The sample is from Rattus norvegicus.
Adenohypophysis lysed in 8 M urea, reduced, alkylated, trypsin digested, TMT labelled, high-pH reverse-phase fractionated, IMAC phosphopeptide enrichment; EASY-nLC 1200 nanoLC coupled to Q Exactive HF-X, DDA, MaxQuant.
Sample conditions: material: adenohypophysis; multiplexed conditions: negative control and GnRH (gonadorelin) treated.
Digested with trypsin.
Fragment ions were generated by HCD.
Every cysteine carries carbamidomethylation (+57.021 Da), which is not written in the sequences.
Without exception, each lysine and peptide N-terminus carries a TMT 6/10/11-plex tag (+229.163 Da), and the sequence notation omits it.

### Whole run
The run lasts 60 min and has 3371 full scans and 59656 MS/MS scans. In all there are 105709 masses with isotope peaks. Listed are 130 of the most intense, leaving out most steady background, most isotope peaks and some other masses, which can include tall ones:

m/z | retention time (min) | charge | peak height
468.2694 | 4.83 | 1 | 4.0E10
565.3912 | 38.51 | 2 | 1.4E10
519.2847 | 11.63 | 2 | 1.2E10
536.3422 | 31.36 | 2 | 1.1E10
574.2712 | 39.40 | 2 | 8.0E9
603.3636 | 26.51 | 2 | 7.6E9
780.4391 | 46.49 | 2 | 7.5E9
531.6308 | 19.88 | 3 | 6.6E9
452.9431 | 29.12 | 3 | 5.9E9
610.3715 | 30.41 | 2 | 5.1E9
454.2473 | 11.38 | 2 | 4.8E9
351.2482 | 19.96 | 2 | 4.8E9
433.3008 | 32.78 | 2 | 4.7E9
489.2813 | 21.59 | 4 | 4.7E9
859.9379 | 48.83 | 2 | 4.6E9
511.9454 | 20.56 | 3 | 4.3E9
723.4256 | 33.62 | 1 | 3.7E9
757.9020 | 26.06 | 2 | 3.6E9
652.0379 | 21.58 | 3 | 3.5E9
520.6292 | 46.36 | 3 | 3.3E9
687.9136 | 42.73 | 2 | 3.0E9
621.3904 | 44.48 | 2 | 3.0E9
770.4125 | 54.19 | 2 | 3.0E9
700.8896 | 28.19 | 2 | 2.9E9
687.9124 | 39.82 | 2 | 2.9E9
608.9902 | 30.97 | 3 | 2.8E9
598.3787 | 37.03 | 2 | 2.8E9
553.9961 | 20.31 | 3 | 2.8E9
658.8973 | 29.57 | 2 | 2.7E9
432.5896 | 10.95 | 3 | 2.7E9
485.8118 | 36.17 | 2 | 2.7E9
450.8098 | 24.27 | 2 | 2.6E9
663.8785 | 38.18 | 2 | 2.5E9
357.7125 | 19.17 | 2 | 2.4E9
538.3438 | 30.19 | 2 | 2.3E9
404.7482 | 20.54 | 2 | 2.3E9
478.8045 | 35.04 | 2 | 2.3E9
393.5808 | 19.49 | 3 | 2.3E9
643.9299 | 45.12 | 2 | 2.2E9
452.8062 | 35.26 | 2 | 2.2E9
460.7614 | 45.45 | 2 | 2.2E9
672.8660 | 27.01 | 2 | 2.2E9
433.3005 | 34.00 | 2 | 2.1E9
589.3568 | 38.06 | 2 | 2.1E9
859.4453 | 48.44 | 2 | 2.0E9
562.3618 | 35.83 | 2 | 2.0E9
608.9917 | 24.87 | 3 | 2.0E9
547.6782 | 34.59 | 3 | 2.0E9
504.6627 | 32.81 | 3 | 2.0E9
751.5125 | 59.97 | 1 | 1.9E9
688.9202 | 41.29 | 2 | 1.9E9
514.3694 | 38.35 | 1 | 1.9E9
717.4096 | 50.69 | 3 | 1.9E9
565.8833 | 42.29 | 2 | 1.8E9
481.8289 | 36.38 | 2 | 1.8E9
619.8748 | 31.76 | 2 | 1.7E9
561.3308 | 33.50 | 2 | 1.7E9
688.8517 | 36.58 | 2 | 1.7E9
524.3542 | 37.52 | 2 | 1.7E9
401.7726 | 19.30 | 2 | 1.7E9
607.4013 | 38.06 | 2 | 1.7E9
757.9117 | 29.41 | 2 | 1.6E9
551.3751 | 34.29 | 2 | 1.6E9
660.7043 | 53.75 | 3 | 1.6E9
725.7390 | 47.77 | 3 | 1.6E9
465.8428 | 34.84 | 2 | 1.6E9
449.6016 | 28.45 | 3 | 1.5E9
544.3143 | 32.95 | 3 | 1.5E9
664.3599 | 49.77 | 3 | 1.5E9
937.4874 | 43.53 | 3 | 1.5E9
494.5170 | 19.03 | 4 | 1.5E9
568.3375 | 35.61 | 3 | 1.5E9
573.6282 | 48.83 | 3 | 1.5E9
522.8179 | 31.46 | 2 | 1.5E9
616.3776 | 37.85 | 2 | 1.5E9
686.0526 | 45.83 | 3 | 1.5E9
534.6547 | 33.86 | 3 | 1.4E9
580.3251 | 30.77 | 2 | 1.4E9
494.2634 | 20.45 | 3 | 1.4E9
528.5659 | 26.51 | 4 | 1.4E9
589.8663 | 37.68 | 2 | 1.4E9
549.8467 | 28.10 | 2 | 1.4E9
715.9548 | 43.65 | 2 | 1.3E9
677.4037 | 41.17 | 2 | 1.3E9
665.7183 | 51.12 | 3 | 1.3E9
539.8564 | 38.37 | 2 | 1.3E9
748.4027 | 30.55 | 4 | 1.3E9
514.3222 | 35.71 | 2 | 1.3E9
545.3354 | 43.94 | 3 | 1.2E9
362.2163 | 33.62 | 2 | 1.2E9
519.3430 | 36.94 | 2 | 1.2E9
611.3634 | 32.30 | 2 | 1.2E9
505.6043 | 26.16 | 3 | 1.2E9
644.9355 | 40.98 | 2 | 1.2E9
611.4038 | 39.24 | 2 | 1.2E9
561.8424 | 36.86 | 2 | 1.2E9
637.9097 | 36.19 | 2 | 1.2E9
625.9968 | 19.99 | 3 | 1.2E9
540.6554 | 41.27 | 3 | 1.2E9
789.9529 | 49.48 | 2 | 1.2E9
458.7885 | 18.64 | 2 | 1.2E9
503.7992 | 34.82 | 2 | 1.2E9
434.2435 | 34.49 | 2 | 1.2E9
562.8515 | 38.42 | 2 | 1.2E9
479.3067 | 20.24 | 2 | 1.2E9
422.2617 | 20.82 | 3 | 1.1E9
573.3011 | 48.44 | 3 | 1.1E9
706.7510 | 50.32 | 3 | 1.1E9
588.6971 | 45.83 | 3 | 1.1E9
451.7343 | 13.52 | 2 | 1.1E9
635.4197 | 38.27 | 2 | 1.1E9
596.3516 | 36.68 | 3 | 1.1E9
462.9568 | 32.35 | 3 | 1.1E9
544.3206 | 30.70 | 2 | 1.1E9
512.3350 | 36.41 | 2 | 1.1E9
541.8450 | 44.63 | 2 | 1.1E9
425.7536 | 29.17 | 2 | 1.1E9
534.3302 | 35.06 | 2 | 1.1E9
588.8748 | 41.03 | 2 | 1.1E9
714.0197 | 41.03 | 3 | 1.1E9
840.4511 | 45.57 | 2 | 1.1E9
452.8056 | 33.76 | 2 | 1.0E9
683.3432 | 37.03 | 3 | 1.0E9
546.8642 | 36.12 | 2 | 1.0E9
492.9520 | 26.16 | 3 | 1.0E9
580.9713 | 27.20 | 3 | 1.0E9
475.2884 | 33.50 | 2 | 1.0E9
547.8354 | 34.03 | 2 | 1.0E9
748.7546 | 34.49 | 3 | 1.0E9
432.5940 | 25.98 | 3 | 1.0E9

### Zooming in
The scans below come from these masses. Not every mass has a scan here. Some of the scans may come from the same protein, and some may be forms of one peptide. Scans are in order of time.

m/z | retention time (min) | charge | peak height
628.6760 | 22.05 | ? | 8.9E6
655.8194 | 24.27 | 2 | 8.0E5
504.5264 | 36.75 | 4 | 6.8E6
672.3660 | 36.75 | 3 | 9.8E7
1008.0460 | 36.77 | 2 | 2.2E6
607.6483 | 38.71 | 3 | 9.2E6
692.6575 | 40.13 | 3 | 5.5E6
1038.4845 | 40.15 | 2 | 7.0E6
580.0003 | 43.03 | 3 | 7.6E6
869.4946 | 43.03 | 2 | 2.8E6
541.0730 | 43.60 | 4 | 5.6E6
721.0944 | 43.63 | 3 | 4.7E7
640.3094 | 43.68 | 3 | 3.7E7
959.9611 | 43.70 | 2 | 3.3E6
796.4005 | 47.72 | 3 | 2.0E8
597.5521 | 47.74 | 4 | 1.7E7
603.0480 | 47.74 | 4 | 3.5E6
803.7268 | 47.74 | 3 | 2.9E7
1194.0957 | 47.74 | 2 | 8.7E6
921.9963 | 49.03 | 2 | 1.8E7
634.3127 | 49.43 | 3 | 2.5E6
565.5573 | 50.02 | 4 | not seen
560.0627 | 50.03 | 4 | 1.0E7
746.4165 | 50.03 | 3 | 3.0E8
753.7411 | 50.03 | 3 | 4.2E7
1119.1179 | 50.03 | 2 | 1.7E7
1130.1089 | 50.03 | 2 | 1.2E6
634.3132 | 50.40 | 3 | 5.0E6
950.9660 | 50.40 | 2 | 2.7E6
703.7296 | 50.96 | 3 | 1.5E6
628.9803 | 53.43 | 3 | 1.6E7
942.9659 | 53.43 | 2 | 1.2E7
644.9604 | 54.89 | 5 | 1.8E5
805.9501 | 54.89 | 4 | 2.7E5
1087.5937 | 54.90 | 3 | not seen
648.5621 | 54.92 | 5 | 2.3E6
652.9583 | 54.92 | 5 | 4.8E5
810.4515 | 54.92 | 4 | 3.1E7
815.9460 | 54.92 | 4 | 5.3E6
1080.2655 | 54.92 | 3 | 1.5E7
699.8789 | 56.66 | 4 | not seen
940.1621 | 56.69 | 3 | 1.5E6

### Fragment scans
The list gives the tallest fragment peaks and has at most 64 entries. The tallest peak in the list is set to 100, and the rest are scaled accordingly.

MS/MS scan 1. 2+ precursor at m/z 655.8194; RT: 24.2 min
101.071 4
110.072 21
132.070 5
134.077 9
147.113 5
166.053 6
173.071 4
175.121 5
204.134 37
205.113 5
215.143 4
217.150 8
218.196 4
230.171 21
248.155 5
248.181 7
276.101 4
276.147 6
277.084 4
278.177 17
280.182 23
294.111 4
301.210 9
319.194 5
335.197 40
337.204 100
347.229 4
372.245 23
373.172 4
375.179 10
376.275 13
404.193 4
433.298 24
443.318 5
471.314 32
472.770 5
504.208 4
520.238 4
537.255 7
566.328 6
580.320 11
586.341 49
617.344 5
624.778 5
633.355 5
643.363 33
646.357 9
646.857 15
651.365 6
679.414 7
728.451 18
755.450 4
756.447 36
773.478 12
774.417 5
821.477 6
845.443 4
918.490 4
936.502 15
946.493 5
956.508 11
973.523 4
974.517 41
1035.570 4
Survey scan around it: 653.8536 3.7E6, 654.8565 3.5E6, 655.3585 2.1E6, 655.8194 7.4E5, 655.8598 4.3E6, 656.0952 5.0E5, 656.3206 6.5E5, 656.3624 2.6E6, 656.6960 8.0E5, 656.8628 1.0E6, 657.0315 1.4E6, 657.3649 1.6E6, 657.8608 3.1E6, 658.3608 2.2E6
Plausible peptides:
#1 VAMQDATAQM(+15.99)	0.50
Source protein: Aconitate hydratase, mitochondrial (Aco2, Q9ER34), if the peptide is right
Ions assigned: y1 at 166.05, y2 at 294.11, b5 at 774.42, b6 at 845.44, b7 at 946.49, y2-H2O at 276.10, y2-NH3 at 277.08, a7 at 918.49, imm. Q at 101.07, cleaved tag at 230.17

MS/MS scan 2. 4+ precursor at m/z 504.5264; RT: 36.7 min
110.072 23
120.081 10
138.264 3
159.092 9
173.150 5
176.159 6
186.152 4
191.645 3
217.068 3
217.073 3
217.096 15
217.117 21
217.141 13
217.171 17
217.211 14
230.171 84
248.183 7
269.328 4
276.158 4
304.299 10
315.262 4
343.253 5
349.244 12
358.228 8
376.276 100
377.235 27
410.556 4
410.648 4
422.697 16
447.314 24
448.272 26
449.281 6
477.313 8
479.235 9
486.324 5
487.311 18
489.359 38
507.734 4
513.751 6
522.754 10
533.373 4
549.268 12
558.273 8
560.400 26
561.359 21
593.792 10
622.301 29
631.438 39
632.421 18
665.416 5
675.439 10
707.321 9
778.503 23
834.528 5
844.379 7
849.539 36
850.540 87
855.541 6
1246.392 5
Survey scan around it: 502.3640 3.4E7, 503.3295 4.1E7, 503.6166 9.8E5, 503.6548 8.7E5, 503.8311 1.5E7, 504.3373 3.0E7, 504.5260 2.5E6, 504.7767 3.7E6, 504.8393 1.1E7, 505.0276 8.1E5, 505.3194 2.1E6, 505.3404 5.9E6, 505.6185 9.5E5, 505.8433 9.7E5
Plausible peptides:
#1 CTTDHISAAGPWLK	0.99
Source protein: Aconitate hydratase, mitochondrial (Aco2, Q9ER34)
Ions assigned: y1 at 376.28, y2 at 489.36, y3 at 675.44, b4 at 707.32, b5 at 844.38, b5 2+ at 422.70, b6 2+ at 479.24, b7 2+ at 522.75, b8 2+ at 558.27, b9 2+ at 593.79, b10 2+ at 622.30, b7-H2O 2+ at 513.75, b8-H2O 2+ at 549.27, imm. H at 110.07, imm. W at 159.09, cleaved tag at 230.17

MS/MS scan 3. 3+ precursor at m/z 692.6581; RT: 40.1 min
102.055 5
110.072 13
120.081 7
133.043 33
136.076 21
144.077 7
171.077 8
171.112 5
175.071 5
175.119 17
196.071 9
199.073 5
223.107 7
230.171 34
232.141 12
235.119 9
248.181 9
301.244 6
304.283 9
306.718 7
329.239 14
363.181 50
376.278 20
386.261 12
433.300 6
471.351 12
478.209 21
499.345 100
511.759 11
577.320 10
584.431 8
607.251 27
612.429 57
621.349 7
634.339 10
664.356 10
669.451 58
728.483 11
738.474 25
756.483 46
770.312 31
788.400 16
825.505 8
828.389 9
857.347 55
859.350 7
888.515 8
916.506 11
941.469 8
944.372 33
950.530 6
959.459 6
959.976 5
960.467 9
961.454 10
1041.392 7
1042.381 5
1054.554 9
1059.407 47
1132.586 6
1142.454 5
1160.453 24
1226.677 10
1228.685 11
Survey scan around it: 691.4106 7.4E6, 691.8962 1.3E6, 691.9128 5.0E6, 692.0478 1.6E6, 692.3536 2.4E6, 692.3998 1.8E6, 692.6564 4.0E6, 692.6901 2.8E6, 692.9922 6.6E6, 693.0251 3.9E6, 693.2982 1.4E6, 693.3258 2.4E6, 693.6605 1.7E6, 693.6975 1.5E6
Plausible peptides:
#1 VGLIGSCTN(+0.98)SSYEDMGR	0.99
Source protein: Aconitate hydratase, mitochondrial (Aco2, Q9ER34)
Ions assigned: y1 at 175.12, y2 at 232.14, y3 at 363.18, y4 at 478.21, y5 at 607.25, y6 at 770.31, y7 at 857.35, y8 at 944.37, y9 at 1059.41, y10 at 1160.45, b1 at 329.24, b2 at 386.26, b3 at 499.35, b4 at 612.43, b5 at 669.45, b6 at 756.48, b7 at 916.51, b9 at 1132.59, y9-H2O at 1041.39, y9-NH3 at 1042.38, y10-H2O at 1142.45, b6-H2O at 738.47, a1 at 301.24, a3 at 471.35, a4 at 584.43, a6 at 728.48, a7 at 888.52, GL internal at 171.11, SS internal at 175.07, imm. E at 102.06, imm. C(cam) at 133.04, imm. Y at 136.08, cleaved tag at 230.17

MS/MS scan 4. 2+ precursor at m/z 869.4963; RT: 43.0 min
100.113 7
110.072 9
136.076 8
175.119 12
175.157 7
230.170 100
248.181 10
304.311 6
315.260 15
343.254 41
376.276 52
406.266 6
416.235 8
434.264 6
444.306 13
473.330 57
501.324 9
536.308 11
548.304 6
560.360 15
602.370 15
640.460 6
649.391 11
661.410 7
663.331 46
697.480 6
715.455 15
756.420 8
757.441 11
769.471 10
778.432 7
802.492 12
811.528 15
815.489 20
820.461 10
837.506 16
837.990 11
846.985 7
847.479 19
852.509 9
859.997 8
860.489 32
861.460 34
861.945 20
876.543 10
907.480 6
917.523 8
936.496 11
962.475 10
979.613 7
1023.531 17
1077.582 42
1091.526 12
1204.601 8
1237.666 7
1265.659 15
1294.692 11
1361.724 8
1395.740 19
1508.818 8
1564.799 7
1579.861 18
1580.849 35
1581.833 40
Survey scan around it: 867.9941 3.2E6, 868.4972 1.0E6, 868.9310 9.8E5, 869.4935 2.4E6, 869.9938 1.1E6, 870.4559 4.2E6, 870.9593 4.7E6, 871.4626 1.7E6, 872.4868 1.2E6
Plausible peptides:
#1 LTGTLSGW(+31.99)TSPK	0.85
Source protein: Aconitate hydratase, mitochondrial (Aco2, Q9ER34)
Ions assigned: y1 at 376.28, y2 at 473.33, y3 at 560.36, y4 at 661.41, y6 at 936.50, y7 at 1023.53, y9 at 1237.67, y10 at 1294.69, y11 at 1395.74, b1 at 343.25, b2 at 444.31, b3 at 501.32, b4 at 602.37, b5 at 715.46, b6 at 802.49, b8 at 1077.58, b10 at 1265.66, y5-H2O at 861.46, a1 at 315.26, parent-H2O 2+ at 860.49, cleaved tag at 230.17

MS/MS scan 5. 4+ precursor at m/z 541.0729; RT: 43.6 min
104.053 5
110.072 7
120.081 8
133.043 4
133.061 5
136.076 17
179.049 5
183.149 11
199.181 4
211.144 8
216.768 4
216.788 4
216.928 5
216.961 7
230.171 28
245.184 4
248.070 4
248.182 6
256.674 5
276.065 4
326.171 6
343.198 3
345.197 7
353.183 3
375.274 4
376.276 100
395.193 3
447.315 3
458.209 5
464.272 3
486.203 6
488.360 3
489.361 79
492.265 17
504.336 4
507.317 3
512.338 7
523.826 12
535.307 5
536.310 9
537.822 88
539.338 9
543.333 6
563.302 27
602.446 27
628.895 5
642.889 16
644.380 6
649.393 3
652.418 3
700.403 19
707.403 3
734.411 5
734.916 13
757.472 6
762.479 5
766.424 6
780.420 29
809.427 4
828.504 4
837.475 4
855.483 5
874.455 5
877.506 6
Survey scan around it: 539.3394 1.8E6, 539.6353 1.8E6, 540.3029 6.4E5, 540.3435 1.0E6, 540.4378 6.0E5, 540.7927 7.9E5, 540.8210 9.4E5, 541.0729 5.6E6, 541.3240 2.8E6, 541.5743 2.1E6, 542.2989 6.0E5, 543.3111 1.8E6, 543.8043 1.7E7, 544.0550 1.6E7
Plausible peptides:
#1 DFAPGKPLN(+0.98)CIIK	0.99
Source protein: Aconitate hydratase, mitochondrial (Aco2, Q9ER34)
Ions assigned: y1 at 376.28, y2 at 489.36, y2 2+ at 245.18, y3 at 602.45, y4 at 762.48, y5 at 877.51, b1 at 345.20, b2 at 492.27, b3 at 563.30, b6 2+ at 537.82, b8 2+ at 642.89, b9 2+ at 700.40, b10 2+ at 780.42, a2 at 464.27, a3 at 535.31, PL-CO internal at 183.15, PL internal at 211.14, N(+0.98)C-CO internal at 248.07, N(+0.98)C internal at 276.07, PLN(+0.98) internal at 326.17, PLN(+0.98)C internal at 486.20, PGK internal at 512.34, imm. F at 120.08, imm. C(cam) at 133.04, cleaved tag at 230.17

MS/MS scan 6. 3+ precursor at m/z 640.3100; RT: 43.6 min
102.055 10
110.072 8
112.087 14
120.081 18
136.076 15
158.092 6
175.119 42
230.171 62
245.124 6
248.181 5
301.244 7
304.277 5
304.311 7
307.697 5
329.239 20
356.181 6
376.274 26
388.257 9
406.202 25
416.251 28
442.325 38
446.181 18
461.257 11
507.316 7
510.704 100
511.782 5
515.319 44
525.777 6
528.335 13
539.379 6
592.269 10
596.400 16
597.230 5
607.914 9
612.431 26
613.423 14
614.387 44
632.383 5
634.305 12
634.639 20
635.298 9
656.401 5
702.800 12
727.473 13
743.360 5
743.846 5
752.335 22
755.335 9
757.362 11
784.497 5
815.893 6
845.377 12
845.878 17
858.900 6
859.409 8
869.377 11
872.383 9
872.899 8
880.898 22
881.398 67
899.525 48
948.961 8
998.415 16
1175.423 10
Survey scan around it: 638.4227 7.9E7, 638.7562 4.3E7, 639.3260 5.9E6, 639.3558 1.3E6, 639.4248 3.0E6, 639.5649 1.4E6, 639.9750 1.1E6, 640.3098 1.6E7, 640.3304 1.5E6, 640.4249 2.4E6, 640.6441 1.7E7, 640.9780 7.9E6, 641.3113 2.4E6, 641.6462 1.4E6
Plausible peptides:
#1 WVVIGDENYGEGSSR and a sodium ion in place of a proton (+21.982 Da), position not fixed by the fragments	0.90
Source protein: Aconitate hydratase, mitochondrial (Aco2, Q9ER34)
Ions assigned: y1 at 175.12, y4 at 406.20, y6 at 592.27, y7 at 755.34, y8 at 869.38, y9 2+ at 510.70, y13 2+ at 702.80, y14 2+ at 752.34, b1 at 416.25, b2 at 515.32, b3 at 614.39, b4 at 727.47, b5 at 784.50, b6 at 899.53, y1-NH3 at 158.09, y2-NH3 at 245.12, y11-NH3 at 1175.42, a1 at 388.26, parent-H2O 3+ at 634.31, parent-NH3 3+ at 634.64, imm. E at 102.06, imm. R-NH3 at 112.09, imm. Y at 136.08, cleaved tag at 230.17

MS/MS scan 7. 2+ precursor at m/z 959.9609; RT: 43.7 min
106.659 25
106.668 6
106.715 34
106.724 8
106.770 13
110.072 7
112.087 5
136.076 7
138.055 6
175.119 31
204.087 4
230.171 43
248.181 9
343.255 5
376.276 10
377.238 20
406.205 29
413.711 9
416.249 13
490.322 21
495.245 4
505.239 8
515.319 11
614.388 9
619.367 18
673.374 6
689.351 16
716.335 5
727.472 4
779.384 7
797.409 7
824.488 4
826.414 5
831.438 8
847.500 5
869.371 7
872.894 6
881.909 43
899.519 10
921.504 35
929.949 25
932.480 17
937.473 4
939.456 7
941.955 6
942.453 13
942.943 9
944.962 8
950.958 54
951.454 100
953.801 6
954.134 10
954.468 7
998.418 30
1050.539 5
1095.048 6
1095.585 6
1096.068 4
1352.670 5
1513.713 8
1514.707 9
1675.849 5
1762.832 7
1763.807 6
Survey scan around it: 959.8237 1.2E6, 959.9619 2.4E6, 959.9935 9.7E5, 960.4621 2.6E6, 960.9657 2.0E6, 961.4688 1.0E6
The same neutral mass as scan 6, at another charge and at about the same time. A modification may sit on another residue here, which would move the fragments between the two sites. Recurring here: that scan's b1, b2, b3, b4, y1, y4 and y8.
Plausible peptides:
#1 WVVIGDENYGEGSSR plus a sodium ion in place of a proton (+21.982 Da), site not determined	0.90
Source protein: Aconitate hydratase, mitochondrial (Aco2, Q9ER34)
Ions assigned: y1 at 175.12, y4 at 406.21, y8 at 869.37, y9 at 998.42, b1 at 416.25, b2 at 515.32, b3 at 614.39, b4 at 727.47, b6 at 921.50, b7 at 1050.54, b11 at 1513.71, parent-H2O 2+ at 950.96, parent-NH3 2+ at 951.45, imm. R-NH3 at 112.09, imm. Y at 136.08, cleaved tag at 230.17, b11 iso1 at 1514.71

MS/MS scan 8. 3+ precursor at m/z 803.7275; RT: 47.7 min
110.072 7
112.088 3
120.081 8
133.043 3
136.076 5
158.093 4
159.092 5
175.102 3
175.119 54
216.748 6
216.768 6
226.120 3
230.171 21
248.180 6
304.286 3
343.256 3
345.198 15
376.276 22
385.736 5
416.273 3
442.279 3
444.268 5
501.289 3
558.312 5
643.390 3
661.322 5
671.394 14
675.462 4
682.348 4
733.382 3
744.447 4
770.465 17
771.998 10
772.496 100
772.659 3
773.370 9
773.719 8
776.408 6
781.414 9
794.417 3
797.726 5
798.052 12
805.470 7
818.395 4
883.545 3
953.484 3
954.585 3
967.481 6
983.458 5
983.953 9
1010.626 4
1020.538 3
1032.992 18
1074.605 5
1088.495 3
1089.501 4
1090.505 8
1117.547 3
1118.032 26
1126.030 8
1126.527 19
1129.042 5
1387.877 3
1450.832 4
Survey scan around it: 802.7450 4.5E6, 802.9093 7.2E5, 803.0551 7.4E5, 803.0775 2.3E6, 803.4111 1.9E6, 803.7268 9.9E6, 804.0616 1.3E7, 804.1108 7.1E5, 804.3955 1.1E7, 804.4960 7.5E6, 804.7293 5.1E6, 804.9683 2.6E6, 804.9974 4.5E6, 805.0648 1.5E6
Plausible peptides:
#1 DVGGIVLANACGPCIGQWDR and a sodium ion in place of a proton (+21.982 Da), position not fixed by the fragments	0.40
Source protein: Aconitate hydratase, mitochondrial (Aco2, Q9ER34), if the peptide is right
Ions assigned: y1 at 175.12, y18 2+ at 983.46, y19 2+ at 1032.99, b1 at 345.20, b2 at 444.27, b3 at 501.29, b4 at 558.31, b5 at 671.39, b6 at 770.47, b7 at 883.55, b8 at 954.59, y1-NH3 at 158.09, a2 at 416.27, parent-H2O 3+ at 797.73, parent-NH3 3+ at 798.05, imm. R-NH3 at 112.09, imm. C(cam) at 133.04, imm. W at 159.09, cleaved tag at 230.17, y18 2+ iso1 at 983.95

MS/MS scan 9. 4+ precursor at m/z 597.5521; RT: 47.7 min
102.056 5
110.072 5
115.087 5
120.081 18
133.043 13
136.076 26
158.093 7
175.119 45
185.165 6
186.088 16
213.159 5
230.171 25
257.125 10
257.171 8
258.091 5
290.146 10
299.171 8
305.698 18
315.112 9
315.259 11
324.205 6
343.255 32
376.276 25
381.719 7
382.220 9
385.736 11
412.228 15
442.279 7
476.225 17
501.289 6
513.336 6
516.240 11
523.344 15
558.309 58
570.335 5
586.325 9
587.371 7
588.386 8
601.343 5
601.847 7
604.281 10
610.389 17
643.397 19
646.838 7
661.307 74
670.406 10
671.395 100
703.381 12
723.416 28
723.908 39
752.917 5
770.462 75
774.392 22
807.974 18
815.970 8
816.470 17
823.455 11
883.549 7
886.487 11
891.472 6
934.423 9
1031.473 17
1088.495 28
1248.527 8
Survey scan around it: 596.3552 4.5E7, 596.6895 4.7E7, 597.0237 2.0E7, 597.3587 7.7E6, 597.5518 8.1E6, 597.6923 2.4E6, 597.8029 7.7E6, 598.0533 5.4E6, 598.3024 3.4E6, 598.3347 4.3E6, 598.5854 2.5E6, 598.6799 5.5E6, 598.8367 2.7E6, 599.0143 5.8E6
Plausible peptides:
#1 DVGGIVLANACGPCIGQWDR	0.99
Source protein: Aconitate hydratase, mitochondrial (Aco2, Q9ER34)
Ions assigned: y1 at 175.12, y2 at 290.15, y3 at 476.23, y4 at 604.28, y5 at 661.31, y6 at 774.39, y7 at 934.42, y8 at 1031.47, y8 2+ at 516.24, y9 at 1088.50, y10 at 1248.53, b3 at 501.29, b4 at 558.31, b5 at 671.40, b6 at 770.46, b7 at 883.55, y1-NH3 at 158.09, a5 at 643.40, IV-CO internal at 185.17, AN internal at 186.09, IV internal at 213.16, ANA internal at 257.13, PC internal at 258.09, LAN internal at 299.17, CGP internal at 315.11, imm. C(cam) at 133.04, cleaved tag at 230.17

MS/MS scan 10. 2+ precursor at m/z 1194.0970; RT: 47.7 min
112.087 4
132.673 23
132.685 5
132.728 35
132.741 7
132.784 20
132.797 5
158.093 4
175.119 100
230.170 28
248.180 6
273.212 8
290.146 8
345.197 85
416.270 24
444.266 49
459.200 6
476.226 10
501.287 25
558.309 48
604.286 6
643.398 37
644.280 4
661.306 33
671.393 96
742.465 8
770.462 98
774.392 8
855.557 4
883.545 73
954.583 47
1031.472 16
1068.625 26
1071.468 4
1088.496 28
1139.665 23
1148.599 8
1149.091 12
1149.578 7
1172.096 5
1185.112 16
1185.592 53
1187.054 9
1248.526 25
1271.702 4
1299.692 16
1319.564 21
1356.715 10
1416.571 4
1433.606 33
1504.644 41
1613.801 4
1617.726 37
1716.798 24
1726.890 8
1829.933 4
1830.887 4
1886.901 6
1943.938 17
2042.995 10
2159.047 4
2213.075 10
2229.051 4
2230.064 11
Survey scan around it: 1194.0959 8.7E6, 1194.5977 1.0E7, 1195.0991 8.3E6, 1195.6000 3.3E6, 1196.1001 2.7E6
Same neutral mass as scan 9, in a different charge state and at about the same time. Recurring here: that scan's y2, y3, y4, y5, y6, y8, y9 and y10.
Plausible peptides:
#1 DVGGIVLANACGPCIGQWDR	0.99
Source protein: Aconitate hydratase, mitochondrial (Aco2, Q9ER34)
Ions assigned: y1 at 175.12, y2 at 290.15, y3 at 476.23, y4 at 604.29, y5 at 661.31, y6 at 774.39, y8 at 1031.47, y9 at 1088.50, y10 at 1248.53, y11 at 1319.56, y12 at 1433.61, y13 at 1504.64, y14 at 1617.73, y15 at 1716.80, y17 at 1886.90, y18 at 1943.94, y19 at 2043.00, b1 at 345.20, b2 at 444.27, b3 at 501.29, b4 at 558.31, b5 at 671.39, b6 at 770.46, b7 at 883.55, b8 at 954.58, b9 at 1068.63, b10 at 1139.67, b11 at 1299.69, b12 at 1356.72, b14 at 1613.80, b15 at 1726.89, b19 at 2213.08, y1-NH3 at 158.09, y3-NH3 at 459.20, y5-NH3 at 644.28, y9-NH3 at 1071.47, y12-NH3 at 1416.57, a2 at 416.27, a5 at 643.40, a6 at 742.47, a7 at 855.56, a11 at 1271.70, parent-NH3 2+ at 1185.59, imm. R-NH3 at 112.09, cleaved tag at 230.17

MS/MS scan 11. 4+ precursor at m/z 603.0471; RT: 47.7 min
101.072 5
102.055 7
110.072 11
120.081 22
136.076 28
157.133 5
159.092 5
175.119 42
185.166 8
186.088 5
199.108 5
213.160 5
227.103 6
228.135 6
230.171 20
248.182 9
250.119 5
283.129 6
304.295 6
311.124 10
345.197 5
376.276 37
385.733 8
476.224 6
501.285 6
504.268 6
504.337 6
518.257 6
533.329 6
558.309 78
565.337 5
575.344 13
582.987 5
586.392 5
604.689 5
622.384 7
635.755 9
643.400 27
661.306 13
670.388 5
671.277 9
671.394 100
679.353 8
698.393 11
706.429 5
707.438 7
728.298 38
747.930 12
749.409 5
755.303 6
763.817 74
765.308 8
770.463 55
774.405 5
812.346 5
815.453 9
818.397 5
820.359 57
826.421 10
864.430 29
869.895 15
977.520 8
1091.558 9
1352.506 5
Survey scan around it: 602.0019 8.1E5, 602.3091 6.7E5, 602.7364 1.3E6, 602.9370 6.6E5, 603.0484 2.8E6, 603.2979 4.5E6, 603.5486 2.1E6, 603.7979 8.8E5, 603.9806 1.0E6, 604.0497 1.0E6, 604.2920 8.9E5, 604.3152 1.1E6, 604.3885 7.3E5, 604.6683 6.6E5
Plausible peptides: none found

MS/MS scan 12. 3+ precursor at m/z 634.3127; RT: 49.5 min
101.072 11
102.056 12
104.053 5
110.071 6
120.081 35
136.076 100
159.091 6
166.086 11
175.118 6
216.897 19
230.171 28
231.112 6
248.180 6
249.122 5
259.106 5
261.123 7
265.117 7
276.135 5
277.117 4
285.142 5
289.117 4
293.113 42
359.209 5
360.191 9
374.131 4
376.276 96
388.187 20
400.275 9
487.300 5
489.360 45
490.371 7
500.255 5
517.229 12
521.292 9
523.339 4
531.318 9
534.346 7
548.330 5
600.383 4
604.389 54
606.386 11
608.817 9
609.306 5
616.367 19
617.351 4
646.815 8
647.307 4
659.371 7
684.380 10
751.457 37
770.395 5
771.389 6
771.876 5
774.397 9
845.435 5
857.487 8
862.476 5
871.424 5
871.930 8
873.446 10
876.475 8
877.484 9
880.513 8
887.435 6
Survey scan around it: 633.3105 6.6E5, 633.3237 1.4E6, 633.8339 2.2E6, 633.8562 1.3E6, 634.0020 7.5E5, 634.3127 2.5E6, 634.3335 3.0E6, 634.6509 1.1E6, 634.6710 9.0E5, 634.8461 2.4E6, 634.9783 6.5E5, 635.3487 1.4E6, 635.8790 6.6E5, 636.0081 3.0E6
Plausible peptides:
#1 VAMQDATAQM(+15.99)AMLQF	0.60
Source protein: Aconitate hydratase, mitochondrial (Aco2, Q9ER34), if the peptide is right
Ions assigned: y1 at 166.09, y5 at 609.31, b2 at 400.28, b3 at 531.32, b4 at 659.37, b5 at 774.40, b6 at 845.44, y2-H2O at 276.14, y2-NH3 at 277.12, imm. Q at 101.07, imm. M at 104.05, imm. F at 120.08, cleaved tag at 230.17

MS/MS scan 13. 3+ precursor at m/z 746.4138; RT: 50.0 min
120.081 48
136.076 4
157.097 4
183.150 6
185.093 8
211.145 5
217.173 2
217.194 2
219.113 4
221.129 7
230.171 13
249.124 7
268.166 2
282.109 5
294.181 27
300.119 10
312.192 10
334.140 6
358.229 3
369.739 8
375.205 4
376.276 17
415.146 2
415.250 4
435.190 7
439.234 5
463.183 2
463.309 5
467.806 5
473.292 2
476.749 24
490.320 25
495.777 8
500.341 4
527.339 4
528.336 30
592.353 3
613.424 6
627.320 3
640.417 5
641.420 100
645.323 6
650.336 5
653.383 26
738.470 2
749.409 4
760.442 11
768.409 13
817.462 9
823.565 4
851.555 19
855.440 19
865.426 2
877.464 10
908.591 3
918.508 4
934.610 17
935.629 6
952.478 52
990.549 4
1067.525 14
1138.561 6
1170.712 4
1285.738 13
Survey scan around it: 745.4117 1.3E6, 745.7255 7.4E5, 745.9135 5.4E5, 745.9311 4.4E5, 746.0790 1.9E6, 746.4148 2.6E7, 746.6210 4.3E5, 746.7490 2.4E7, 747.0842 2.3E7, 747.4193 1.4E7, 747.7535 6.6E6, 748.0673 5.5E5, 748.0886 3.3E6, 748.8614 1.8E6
Plausible peptides:
#1 QGLLPLTFADPSDYNK	0.99
Source protein: Aconitate hydratase, mitochondrial (Aco2, Q9ER34)
Ions assigned: y1 at 376.28, y2 at 490.32, y3 at 653.38, y4 at 768.41, y5 at 855.44, y6 2+ at 476.75, y7 at 1067.53, y8 at 1138.56, b1 at 358.23, b2 at 415.25, b3 at 528.34, b4 at 641.42, b5 at 738.47, b6 at 851.56, b9 at 1170.71, b10 at 1285.74, y2-NH3 at 473.29, a3 at 500.34, a4 at 613.42, a6 at 823.57, PS-CO internal at 157.10, LP-CO internal at 183.15, PS internal at 185.09, LP internal at 211.15, FA internal at 219.11, TF-CO internal at 221.13, TF internal at 249.12, DPS-H2O internal at 282.11, PLT-H2O internal at 294.18, DPS internal at 300.12, PLT internal at 312.19, FAD internal at 334.14, DPSD internal at 415.15, TFAD internal at 435.19, PSDY internal at 463.18, PLTFAD internal at 645.32, imm. F at 120.08, imm. Y at 136.08, cleaved tag at 230.17

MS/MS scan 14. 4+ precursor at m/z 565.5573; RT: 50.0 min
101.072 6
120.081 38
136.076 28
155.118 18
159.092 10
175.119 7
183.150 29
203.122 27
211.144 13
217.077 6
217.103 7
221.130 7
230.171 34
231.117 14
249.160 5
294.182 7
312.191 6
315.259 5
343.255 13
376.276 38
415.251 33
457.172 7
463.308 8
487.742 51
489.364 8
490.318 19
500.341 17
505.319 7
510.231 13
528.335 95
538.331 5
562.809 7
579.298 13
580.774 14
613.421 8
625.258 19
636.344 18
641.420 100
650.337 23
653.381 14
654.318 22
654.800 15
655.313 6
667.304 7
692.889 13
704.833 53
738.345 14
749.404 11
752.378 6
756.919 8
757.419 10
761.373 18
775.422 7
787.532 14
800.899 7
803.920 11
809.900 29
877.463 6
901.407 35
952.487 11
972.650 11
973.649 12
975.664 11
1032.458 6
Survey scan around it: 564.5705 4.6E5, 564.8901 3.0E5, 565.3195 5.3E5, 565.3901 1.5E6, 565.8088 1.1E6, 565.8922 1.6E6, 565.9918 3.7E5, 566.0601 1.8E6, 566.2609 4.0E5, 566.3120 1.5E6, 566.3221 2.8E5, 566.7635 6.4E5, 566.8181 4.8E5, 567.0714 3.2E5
Compared with scan 13, this peptide measures about 21.98 Da heavier. Recurring here: scan 13's b2, b3, b4, y1, y2 and y3. Shifted by that mass, divided by the ion's charge: that scan's y6 2+ to 487.74.
Plausible peptides:
#1 QGLLPLTFADPSDYNK plus a sodium ion in place of a proton (+21.982 Da), site not determined	0.90
Source protein: Aconitate hydratase, mitochondrial (Aco2, Q9ER34)
Ions assigned: y1 at 376.28, y2 at 490.32, y3 at 653.38, y6 2+ at 487.74, y8 2+ at 580.77, y10 2+ at 704.83, y11 2+ at 761.37, y12 2+ at 809.90, b2 at 415.25, b3 at 528.34, b4 at 641.42, y12-H2O 2+ at 800.90, a3 at 500.34, a4 at 613.42, LP-CO internal at 183.15, LP internal at 211.14, PLT-H2O internal at 294.18, PLT internal at 312.19, imm. Q at 101.07, imm. F at 120.08, imm. Y at 136.08, cleaved tag at 230.17

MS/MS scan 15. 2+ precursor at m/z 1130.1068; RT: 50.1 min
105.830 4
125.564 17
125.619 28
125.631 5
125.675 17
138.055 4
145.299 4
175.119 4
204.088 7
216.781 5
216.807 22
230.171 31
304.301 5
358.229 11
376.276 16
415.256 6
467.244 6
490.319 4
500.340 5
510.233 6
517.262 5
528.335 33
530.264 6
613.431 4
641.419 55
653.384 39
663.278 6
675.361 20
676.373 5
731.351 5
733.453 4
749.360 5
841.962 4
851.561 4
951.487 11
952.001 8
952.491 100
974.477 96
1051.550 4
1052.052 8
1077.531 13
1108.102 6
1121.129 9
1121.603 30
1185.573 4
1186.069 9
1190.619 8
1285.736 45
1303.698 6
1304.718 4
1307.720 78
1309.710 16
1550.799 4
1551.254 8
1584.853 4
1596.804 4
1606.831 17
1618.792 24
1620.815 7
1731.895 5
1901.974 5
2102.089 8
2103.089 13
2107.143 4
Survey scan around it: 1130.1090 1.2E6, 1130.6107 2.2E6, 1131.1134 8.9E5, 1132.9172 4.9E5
Same neutral mass as scan 14, in a different charge state and at about the same time. A modification may sit on another residue here, which would move the fragments between the two sites. The peaks in common include scan 14's b2, b3, b4, y1, y2 and y3.
Plausible peptides:
#1 QGLLPLTFADPSDYNK + a sodium ion in place of a proton (+21.982 Da) (site open)	0.90
Source protein: Aconitate hydratase, mitochondrial (Aco2, Q9ER34)
Ions assigned: y1 at 376.28, y2 at 490.32, y3 at 653.38, y6 at 952.49, y12 at 1618.79, y13 at 1731.90, y15 at 1901.97, y15 2+ at 951.49, b1 at 358.23, b2 at 415.26, b3 at 528.34, b4 at 641.42, b6 at 851.56, b10 at 1307.72, b13 at 1606.83, a3 at 500.34, parent-NH3 2+ at 1121.60, cleaved tag at 230.17

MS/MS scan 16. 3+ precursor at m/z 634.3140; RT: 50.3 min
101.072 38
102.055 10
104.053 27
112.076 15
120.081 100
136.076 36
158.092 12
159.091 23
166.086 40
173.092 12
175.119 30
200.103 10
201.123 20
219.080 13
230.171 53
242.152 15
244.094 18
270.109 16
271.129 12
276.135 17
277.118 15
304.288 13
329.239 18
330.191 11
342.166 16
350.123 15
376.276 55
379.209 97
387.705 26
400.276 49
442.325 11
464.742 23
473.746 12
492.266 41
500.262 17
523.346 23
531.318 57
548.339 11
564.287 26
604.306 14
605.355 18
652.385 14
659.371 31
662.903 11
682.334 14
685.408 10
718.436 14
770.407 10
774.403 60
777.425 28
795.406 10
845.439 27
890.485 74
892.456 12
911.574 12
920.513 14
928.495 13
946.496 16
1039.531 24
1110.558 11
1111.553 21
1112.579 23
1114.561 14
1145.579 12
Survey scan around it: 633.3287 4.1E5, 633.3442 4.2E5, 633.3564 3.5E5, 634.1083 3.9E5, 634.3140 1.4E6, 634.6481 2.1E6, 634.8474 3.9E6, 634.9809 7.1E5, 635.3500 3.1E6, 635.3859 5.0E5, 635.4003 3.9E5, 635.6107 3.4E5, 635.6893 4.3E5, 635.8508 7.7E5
Plausible peptides:
#1 VAMQDATAQM(+15.99)AMLQF	0.85
#2 VAMQDATAQMAM(+15.99)LQF	0.15
Source protein: Aconitate hydratase, mitochondrial (Aco2, Q9ER34)
Ions assigned (top candidate): y1 at 166.09, b1 at 329.24, b2 at 400.28, b3 at 531.32, b4 at 659.37, b5 at 774.40, b6 at 845.44, b7 at 946.50, b9 at 1145.58, y2-H2O at 276.14, y2-NH3 at 277.12, M(+15.99)AM internal at 350.12, imm. Q at 101.07, imm. M at 104.05, imm. F at 120.08, cleaved tag at 230.17

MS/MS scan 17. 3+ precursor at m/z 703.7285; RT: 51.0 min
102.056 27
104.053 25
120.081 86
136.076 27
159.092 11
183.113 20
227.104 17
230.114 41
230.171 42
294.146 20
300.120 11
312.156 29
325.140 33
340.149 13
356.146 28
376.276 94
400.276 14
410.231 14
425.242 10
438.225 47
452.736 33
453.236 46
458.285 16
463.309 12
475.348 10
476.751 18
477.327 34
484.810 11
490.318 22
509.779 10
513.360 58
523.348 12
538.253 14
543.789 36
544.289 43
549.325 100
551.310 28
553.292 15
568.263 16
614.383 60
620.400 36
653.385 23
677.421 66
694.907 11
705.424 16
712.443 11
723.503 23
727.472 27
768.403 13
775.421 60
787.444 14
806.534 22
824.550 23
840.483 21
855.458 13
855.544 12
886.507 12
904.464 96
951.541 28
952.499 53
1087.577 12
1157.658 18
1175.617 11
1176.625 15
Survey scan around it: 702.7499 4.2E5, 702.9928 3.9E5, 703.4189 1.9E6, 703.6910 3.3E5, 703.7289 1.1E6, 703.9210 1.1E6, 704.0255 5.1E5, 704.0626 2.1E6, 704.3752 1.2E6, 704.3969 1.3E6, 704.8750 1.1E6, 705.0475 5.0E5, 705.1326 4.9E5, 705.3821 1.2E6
Relative to scan 13, this peptide measures about 128.06 Da lighter. Recurring here: scan 13's y1, y2, y3, y4, y5 and y6 2+. Moved by the same mass: scan 13's b3 to 400.28 (b2 here), b4 to 513.36 (b3 here), b6 to 723.50 (b5 here), b10 to 1157.66 (b9 here).
Plausible peptides:
#1 GLLPLTFADPSDYNK	0.99
Source protein: Aconitate hydratase, mitochondrial (Aco2, Q9ER34)
Ions assigned: y1 at 376.28, y2 at 490.32, y3 at 653.39, y4 at 768.40, y5 at 855.46, y6 at 952.50, y6 2+ at 476.75, b2 at 400.28, b3 at 513.36, b5 at 723.50, b6 at 824.55, b9 at 1157.66, b6-H2O at 806.53, DPS internal at 300.12, imm. F at 120.08, imm. Y at 136.08, cleaved tag at 230.17

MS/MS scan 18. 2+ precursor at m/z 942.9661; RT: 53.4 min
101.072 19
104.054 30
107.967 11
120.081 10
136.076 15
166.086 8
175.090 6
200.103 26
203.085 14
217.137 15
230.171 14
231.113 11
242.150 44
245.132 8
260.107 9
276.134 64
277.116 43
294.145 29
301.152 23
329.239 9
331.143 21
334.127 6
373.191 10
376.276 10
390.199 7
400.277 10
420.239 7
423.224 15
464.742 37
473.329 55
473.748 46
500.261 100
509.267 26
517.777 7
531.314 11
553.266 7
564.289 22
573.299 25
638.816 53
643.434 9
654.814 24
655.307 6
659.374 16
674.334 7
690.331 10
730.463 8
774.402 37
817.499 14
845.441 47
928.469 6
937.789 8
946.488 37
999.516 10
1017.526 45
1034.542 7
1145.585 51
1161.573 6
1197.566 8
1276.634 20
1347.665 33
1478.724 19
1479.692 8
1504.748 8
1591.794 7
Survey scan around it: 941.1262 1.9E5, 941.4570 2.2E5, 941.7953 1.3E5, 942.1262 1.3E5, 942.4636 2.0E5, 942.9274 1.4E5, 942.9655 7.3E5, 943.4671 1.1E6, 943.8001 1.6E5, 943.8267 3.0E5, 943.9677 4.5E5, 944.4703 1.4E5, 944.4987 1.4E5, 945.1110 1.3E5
Against scan 16, this peptide measures about 16.00 Da lighter. The peaks in common include that scan's b2, b3, b4, b5, b6, b7, b9 and y1.
Plausible peptides:
#1 VAMQDATAQMAMLQF	0.99
Source protein: Aconitate hydratase, mitochondrial (Aco2, Q9ER34)
Ions assigned: y1 at 166.09, y2 at 294.15, b1 at 329.24, b2 at 400.28, b3 at 531.31, b4 at 659.37, b5 at 774.40, b6 at 845.44, b7 at 946.49, b8 at 1017.53, b9 at 1145.59, b10 at 1276.63, b11 at 1347.67, b13 at 1591.79, y2-H2O at 276.13, y2-NH3 at 277.12, y3-NH3 at 390.20, b7-H2O at 928.47, b8-H2O at 999.52, TAQ internal at 301.15, AMQ internal at 331.14, MAM internal at 334.13, MLQ internal at 373.19, imm. Q at 101.07, imm. M at 104.05, imm. F at 120.08, cleaved tag at 230.17

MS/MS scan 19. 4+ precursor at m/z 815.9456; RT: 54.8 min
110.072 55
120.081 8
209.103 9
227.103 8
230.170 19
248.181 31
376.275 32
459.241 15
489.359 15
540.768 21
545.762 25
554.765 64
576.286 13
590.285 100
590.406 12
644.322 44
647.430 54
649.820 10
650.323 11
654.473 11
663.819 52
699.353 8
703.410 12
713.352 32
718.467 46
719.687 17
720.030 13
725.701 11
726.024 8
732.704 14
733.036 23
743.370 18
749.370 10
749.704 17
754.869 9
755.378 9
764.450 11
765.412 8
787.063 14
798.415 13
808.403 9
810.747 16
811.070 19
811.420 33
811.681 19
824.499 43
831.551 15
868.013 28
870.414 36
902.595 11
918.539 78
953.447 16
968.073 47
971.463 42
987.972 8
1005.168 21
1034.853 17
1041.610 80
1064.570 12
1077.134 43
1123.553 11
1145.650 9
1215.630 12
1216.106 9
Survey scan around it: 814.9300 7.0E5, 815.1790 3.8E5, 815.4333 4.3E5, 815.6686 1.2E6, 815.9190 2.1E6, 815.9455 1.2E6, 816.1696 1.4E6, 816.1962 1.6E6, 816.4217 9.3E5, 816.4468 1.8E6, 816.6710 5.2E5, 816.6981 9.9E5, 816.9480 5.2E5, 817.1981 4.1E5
Plausible peptides:
#1 NDANPETHAFVTSPEIVTALAIAGTLK and a sodium ion in place of a proton (+21.982 Da), position not fixed by the fragments	0.90
Source protein: Aconitate hydratase, mitochondrial (Aco2, Q9ER34)
Ions assigned: y1 at 376.28, y2 at 489.36, y3 at 590.41, y4 at 647.43, y5 at 718.47, y6 at 831.55, y7 at 902.60, y14 2+ at 824.50, y15 2+ at 868.01, y16 2+ at 918.54, y17 2+ at 968.07, y18 2+ at 1041.61, y19 2+ at 1077.13, y20 2+ at 1145.65, b2 at 459.24, b4 at 644.32, b6 at 870.41, b7 at 971.46, b8 2+ at 554.77, b9 2+ at 590.29, b10 2+ at 663.82, b11 2+ at 713.35, b16 2+ at 987.97, b19 2+ at 1123.55, b7-H2O at 953.45, b8-H2O 2+ at 545.76, b12-H2O 2+ at 754.87, parent-NH3 4+ at 811.68, HA internal at 209.10, PE internal at 227.10, imm. H at 110.07, imm. F at 120.08, cleaved tag at 230.17

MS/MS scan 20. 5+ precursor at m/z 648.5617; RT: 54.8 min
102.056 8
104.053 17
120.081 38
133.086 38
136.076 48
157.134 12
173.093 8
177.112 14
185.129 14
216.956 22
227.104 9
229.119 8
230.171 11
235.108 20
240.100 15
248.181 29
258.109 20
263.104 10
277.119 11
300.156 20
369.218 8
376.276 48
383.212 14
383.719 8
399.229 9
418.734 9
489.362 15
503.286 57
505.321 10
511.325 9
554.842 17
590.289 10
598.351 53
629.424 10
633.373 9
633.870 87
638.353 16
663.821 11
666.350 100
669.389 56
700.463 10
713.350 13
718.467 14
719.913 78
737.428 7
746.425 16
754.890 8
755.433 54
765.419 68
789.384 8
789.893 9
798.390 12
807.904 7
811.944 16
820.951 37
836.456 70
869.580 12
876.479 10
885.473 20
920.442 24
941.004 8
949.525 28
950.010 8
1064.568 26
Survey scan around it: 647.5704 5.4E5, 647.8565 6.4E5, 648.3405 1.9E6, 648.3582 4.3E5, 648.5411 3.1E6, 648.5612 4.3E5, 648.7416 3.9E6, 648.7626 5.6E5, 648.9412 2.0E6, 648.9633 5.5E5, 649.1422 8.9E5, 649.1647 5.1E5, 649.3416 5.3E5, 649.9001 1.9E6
Relative to scan 19, this peptide measures about 21.98 Da lighter. Recurring here: that scan's b9 2+, b10 2+, b11 2+, y1, y2 and y5.
Plausible peptides:
#1 NDANPETHAFVTSPEIVTALAIAGTLK	0.90
Source protein: Aconitate hydratase, mitochondrial (Aco2, Q9ER34)
Ions assigned: y1 at 376.28, y2 at 489.36, y5 at 718.47, y12 2+ at 700.46, b9 2+ at 590.29, b10 2+ at 663.82, b11 2+ at 713.35, b15 2+ at 920.44, y4-H2O at 629.42, b13-H2O 2+ at 798.39, imm. E at 102.06, imm. F at 120.08, cleaved tag at 230.17

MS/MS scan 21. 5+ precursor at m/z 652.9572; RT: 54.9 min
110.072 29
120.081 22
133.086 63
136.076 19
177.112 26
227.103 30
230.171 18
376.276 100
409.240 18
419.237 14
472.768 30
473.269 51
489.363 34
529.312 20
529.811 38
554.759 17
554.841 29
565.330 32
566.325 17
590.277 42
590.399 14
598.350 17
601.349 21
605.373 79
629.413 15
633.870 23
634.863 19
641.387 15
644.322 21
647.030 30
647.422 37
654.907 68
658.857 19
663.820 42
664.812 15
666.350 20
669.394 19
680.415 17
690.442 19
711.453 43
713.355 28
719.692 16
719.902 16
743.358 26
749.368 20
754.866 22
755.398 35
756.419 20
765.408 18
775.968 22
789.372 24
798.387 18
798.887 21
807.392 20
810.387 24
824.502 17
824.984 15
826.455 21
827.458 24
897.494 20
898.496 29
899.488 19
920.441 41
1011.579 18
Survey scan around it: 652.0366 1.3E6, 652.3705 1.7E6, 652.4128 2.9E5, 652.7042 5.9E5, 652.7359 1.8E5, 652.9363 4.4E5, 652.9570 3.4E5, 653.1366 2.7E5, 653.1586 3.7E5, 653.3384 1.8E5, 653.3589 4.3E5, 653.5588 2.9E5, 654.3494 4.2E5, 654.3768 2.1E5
Same neutral mass and time as scan 19, whose b8 2+, b9 2+, b10 2+, b11 2+, y2, y3, y4 and y14 2+ are here too. So this is probably the same peptide, though this scan can't settle it alone.
Plausible peptides: no peptide assigned

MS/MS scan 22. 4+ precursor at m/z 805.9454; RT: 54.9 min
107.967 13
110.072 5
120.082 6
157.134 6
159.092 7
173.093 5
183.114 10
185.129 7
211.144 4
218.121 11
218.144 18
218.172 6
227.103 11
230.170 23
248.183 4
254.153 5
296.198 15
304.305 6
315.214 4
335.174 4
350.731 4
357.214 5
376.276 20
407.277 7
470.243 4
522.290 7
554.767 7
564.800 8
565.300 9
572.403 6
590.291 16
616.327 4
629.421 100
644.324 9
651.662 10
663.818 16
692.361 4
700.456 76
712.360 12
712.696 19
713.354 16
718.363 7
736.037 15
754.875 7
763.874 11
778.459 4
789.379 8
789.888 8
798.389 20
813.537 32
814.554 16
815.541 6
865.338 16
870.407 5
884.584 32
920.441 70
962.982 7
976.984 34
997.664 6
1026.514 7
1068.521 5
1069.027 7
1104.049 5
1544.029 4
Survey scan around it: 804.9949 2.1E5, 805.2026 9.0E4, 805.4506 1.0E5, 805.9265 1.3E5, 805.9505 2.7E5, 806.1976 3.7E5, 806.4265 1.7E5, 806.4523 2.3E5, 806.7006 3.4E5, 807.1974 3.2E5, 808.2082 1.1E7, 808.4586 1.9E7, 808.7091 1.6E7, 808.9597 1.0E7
Compared with scan 20, the neutral mass is about 18.02 Da lighter. Recurring here: scan 20's b9 2+, b10 2+, b11 2+, b15 2+ and y1. Moved by the same mass: scan 20's y5 to 700.46.
Plausible peptides:
#1 NDANPETHAFVTSPEIVTALAIAGT(-18.01)LK	0.85
Source protein: Aconitate hydratase, mitochondrial (Aco2, Q9ER34)
Ions assigned: y1 at 376.28, y3 at 572.40, y4 at 629.42, y4 2+ at 315.21, y5 at 700.46, y5 2+ at 350.73, y6 at 813.54, y6 2+ at 407.28, y7 at 884.58, y8 at 997.66, b4 at 644.32, b6 at 870.41, b8 2+ at 554.77, b9 2+ at 590.29, b10 2+ at 663.82, b11 2+ at 713.35, b12 2+ at 763.87, b15 2+ at 920.44, b16 2+ at 976.98, b17 2+ at 1026.51, b12-H2O 2+ at 754.88, b13-H2O 2+ at 798.39, b18-NH3 2+ at 1068.52, b19-NH3 2+ at 1104.05, a4 at 616.33, AL-CO internal at 157.13, TA internal at 173.09, AL internal at 185.13, PE internal at 227.10, TALA internal at 357.21, imm. H at 110.07, imm. F at 120.08, cleaved tag at 230.17, b18-NH3 2+ iso1 at 1069.03

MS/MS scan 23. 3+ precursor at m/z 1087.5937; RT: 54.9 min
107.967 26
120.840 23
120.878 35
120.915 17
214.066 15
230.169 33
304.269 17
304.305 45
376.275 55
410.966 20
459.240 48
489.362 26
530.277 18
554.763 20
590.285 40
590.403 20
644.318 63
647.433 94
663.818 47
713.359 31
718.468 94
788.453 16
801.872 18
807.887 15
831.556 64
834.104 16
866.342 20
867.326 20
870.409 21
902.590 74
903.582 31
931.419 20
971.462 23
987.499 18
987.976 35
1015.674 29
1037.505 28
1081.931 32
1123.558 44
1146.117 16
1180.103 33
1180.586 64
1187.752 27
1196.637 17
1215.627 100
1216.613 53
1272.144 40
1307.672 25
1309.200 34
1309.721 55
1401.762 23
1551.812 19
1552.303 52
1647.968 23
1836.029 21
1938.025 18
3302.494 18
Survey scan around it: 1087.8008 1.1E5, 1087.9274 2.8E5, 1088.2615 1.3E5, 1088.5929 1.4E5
Same neutral mass as scan 19, in a different charge state and at about the same time. The peaks in common include that scan's b19 2+, y1, y2, y3, y4, y5, y6 and y7.
Plausible peptides:
#1 NDANPETHAFVTSPEIVTALAIAGTLK with a sodium ion in place of a proton (+21.982 Da) (unlocalised)	0.90
Source protein: Aconitate hydratase, mitochondrial (Aco2, Q9ER34)
Ions assigned: y1 at 376.28, y2 at 489.36, y3 at 590.40, y4 at 647.43, y5 at 718.47, y6 at 831.56, y7 at 902.59, y8 at 1015.67, y10 at 1187.75, y14 at 1647.97, y23 2+ at 1309.20, y25 2+ at 1401.76, b2 at 459.24, b3 at 530.28, b4 at 644.32, b6 at 870.41, b7 at 971.46, b8 2+ at 554.76, b9 2+ at 590.29, b10 2+ at 663.82, b11 2+ at 713.36, b15 2+ at 931.42, b16 2+ at 987.98, b17 2+ at 1037.51, b19 2+ at 1123.56, b20 2+ at 1180.10, b21 2+ at 1215.63, b22 2+ at 1272.14, b23 2+ at 1307.67, parent-NH3 3+ at 1081.93, cleaved tag at 230.17

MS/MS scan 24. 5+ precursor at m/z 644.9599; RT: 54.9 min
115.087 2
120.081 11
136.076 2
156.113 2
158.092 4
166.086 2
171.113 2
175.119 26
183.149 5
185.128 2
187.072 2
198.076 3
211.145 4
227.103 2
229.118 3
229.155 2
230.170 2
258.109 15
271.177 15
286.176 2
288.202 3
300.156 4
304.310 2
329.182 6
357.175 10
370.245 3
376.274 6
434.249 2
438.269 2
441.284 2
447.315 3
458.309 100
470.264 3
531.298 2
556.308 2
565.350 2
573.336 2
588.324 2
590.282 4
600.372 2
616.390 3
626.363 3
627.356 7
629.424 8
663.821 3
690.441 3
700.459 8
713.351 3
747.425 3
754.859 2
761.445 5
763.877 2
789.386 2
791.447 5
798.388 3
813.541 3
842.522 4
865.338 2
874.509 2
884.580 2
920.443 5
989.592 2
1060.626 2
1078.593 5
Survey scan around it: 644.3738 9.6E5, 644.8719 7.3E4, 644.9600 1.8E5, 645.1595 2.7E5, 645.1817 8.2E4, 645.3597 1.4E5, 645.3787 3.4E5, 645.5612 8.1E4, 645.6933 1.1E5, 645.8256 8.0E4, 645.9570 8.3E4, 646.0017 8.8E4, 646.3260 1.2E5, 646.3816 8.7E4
Plausible peptides:
#1 NDANPETHAFVTSPEIVTALAIAGT(-18.01)LK	0.40
Source protein: Aconitate hydratase, mitochondrial (Aco2, Q9ER34), if the peptide is right
Ions assigned: y1 at 376.27, y4 at 629.42, y5 at 700.46, y6 at 813.54, y7 at 884.58, b9 2+ at 590.28, b10 2+ at 663.82, b11 2+ at 713.35, b12 2+ at 763.88, b15 2+ at 920.44, b12-H2O 2+ at 754.86, b13-H2O 2+ at 798.39, imm. F at 120.08, cleaved tag at 230.17

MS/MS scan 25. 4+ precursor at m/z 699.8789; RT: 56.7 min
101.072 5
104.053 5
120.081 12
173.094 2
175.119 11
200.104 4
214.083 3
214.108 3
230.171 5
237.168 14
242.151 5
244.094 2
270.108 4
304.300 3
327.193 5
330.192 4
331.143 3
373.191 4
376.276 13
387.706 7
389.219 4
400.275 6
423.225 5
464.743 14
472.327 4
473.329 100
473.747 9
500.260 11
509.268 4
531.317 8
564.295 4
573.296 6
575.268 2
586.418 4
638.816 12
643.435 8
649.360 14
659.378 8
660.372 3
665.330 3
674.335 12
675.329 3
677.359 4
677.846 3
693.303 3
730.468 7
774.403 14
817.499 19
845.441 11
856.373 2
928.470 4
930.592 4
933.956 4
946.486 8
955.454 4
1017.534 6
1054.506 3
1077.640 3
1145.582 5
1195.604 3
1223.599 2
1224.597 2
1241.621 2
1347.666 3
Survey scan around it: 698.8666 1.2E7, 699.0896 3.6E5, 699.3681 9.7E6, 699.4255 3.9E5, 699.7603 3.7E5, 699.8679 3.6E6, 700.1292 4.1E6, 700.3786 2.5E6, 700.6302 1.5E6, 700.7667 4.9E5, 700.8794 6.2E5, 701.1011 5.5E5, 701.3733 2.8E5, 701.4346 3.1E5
Against scan 18, the neutral mass is about 911.57 Da heavier. The peaks in common include scan 18's b3, b4, b5, b6, b7, b8, b9 and b11.
Plausible peptides:
#1 VAMQDATAQMAMLQFISSGLPK	0.99
Source protein: Aconitate hydratase, mitochondrial (Aco2, Q9ER34)
Ions assigned: y1 at 376.28, y2 at 473.33, y2 2+ at 237.17, y3 at 586.42, y4 at 643.44, y5 at 730.47, y6 at 817.50, y7 at 930.59, b2 at 400.28, b3 at 531.32, b4 at 659.38, b5 at 774.40, b6 at 845.44, b7 at 946.49, b8 at 1017.53, b9 at 1145.58, b11 at 1347.67, b7-H2O at 928.47, AT internal at 173.09, AQ internal at 200.10, LQ internal at 242.15, QD internal at 244.09, AMQ internal at 331.14, MLQ internal at 373.19, LQF internal at 389.22, imm. Q at 101.07, imm. M at 104.05, imm. F at 120.08, cleaved tag at 230.17

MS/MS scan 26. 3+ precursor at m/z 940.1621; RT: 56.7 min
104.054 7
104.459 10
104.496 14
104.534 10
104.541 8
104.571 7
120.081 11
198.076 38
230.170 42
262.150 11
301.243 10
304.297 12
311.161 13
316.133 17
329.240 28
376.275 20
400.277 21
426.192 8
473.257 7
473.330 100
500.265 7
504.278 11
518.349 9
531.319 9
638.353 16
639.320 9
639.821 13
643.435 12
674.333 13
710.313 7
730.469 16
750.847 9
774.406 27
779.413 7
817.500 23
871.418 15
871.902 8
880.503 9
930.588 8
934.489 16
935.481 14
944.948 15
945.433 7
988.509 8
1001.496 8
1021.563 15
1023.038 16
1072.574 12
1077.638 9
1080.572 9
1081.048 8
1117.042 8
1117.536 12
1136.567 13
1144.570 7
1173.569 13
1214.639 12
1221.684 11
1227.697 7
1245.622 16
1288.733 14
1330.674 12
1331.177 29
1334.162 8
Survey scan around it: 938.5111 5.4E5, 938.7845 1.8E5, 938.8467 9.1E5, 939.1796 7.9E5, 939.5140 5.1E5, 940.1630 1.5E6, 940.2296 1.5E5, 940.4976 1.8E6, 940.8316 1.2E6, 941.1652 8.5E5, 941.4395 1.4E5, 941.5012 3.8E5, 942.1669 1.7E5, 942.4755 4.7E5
Plausible peptides: not identified

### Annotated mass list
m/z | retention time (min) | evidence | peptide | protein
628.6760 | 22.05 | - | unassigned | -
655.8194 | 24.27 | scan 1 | VAMQDATAQM(+15.99) (uncertain) | Aco2, if the peptide is right
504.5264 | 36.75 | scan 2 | CTTDHISAAGPWLK | Aco2
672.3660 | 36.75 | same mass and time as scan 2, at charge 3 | CTTDHISAAGPWLK | Aco2
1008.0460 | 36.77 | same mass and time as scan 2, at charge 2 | CTTDHISAAGPWLK | Aco2
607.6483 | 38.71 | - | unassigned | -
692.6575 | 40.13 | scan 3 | VGLIGSCTN(+0.98)SSYEDMGR | Aco2
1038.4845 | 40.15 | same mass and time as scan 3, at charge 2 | VGLIGSCTN(+0.98)SSYEDMGR | Aco2
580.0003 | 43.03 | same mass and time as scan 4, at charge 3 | LTGTLSGW(+31.99)TSPK | Aco2
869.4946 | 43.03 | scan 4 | LTGTLSGW(+31.99)TSPK | Aco2
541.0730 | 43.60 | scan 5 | DFAPGKPLN(+0.98)CIIK | Aco2
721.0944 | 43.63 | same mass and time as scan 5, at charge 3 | DFAPGKPLN(+0.98)CIIK | Aco2
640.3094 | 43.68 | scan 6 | WVVIGDENYGEGSSR + a sodium ion in place of a proton (+21.982 Da) (site open) | Aco2
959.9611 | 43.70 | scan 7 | WVVIGDENYGEGSSR + a sodium ion in place of a proton (+21.982 Da) (site open) | Aco2
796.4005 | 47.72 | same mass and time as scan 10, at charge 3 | DVGGIVLANACGPCIGQWDR | Aco2
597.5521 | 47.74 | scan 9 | DVGGIVLANACGPCIGQWDR | Aco2
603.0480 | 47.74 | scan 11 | unassigned | -
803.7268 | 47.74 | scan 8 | DVGGIVLANACGPCIGQWDR and a sodium ion in place of a proton (+21.982 Da), position not fixed by the fragments (only a guess) | Aco2, if the peptide is right
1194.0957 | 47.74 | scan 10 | DVGGIVLANACGPCIGQWDR | Aco2
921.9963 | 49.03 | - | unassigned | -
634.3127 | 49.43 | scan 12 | VAMQDATAQM(+15.99)AMLQF (uncertain) | Aco2, if the peptide is right
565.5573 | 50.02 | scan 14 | QGLLPLTFADPSDYNK, carrying a sodium ion in place of a proton (+21.982 Da) at an undetermined site | Aco2
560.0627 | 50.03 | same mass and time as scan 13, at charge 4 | QGLLPLTFADPSDYNK | Aco2
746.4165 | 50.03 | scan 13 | QGLLPLTFADPSDYNK | Aco2
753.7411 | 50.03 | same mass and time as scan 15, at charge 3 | QGLLPLTFADPSDYNK with a sodium ion in place of a proton (+21.982 Da); the site is not settled | Aco2
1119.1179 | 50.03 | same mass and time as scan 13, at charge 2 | QGLLPLTFADPSDYNK | Aco2
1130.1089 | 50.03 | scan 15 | QGLLPLTFADPSDYNK and a sodium ion in place of a proton (+21.982 Da), position not fixed by the fragments | Aco2
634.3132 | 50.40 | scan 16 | VAMQDATAQM(+15.99)AMLQF (site uncertain) | Aco2
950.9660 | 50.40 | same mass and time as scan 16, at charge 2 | VAMQDATAQM(+15.99)AMLQF (site uncertain) | Aco2
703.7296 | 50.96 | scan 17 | GLLPLTFADPSDYNK | Aco2
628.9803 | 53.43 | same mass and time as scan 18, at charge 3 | VAMQDATAQMAMLQF | Aco2
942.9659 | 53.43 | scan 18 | VAMQDATAQMAMLQF | Aco2
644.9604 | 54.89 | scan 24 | NDANPETHAFVTSPEIVTALAIAGT(-18.01)LK (only a guess) | Aco2, if the peptide is right
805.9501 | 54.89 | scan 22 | NDANPETHAFVTSPEIVTALAIAGT(-18.01)LK | Aco2
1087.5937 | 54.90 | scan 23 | NDANPETHAFVTSPEIVTALAIAGTLK with a sodium ion in place of a proton (+21.982 Da); the site is not settled | Aco2
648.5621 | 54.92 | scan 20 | NDANPETHAFVTSPEIVTALAIAGTLK | Aco2
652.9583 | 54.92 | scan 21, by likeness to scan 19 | NDANPETHAFVTSPEIVTALAIAGTLK with a sodium ion in place of a proton (+21.982 Da); the site is not settled | Aco2
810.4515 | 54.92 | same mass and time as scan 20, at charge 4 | NDANPETHAFVTSPEIVTALAIAGTLK | Aco2
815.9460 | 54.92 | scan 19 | NDANPETHAFVTSPEIVTALAIAGTLK with a sodium ion in place of a proton (+21.982 Da); the site is not settled | Aco2
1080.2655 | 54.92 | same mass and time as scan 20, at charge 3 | NDANPETHAFVTSPEIVTALAIAGTLK | Aco2
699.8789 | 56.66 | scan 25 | VAMQDATAQMAMLQFISSGLPK | Aco2
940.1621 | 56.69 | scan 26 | unassigned | -

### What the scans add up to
- Scans 2, 3, 4, 5, 6, 7, 9, 10, 13, 14, 15, 16, 17, 18, 19, 20, 22, 23 and 25: 11 peptides of Aconitate hydratase, mitochondrial (Aco2, Q9ER34). These scans cover residues 96-117, 234-245, 379-395, 438-457, 480-506, 592-605, 657-671, 702-717 and 731-743 of its 780 residues. Scans 1, 8, 12 and 24 may belong here too.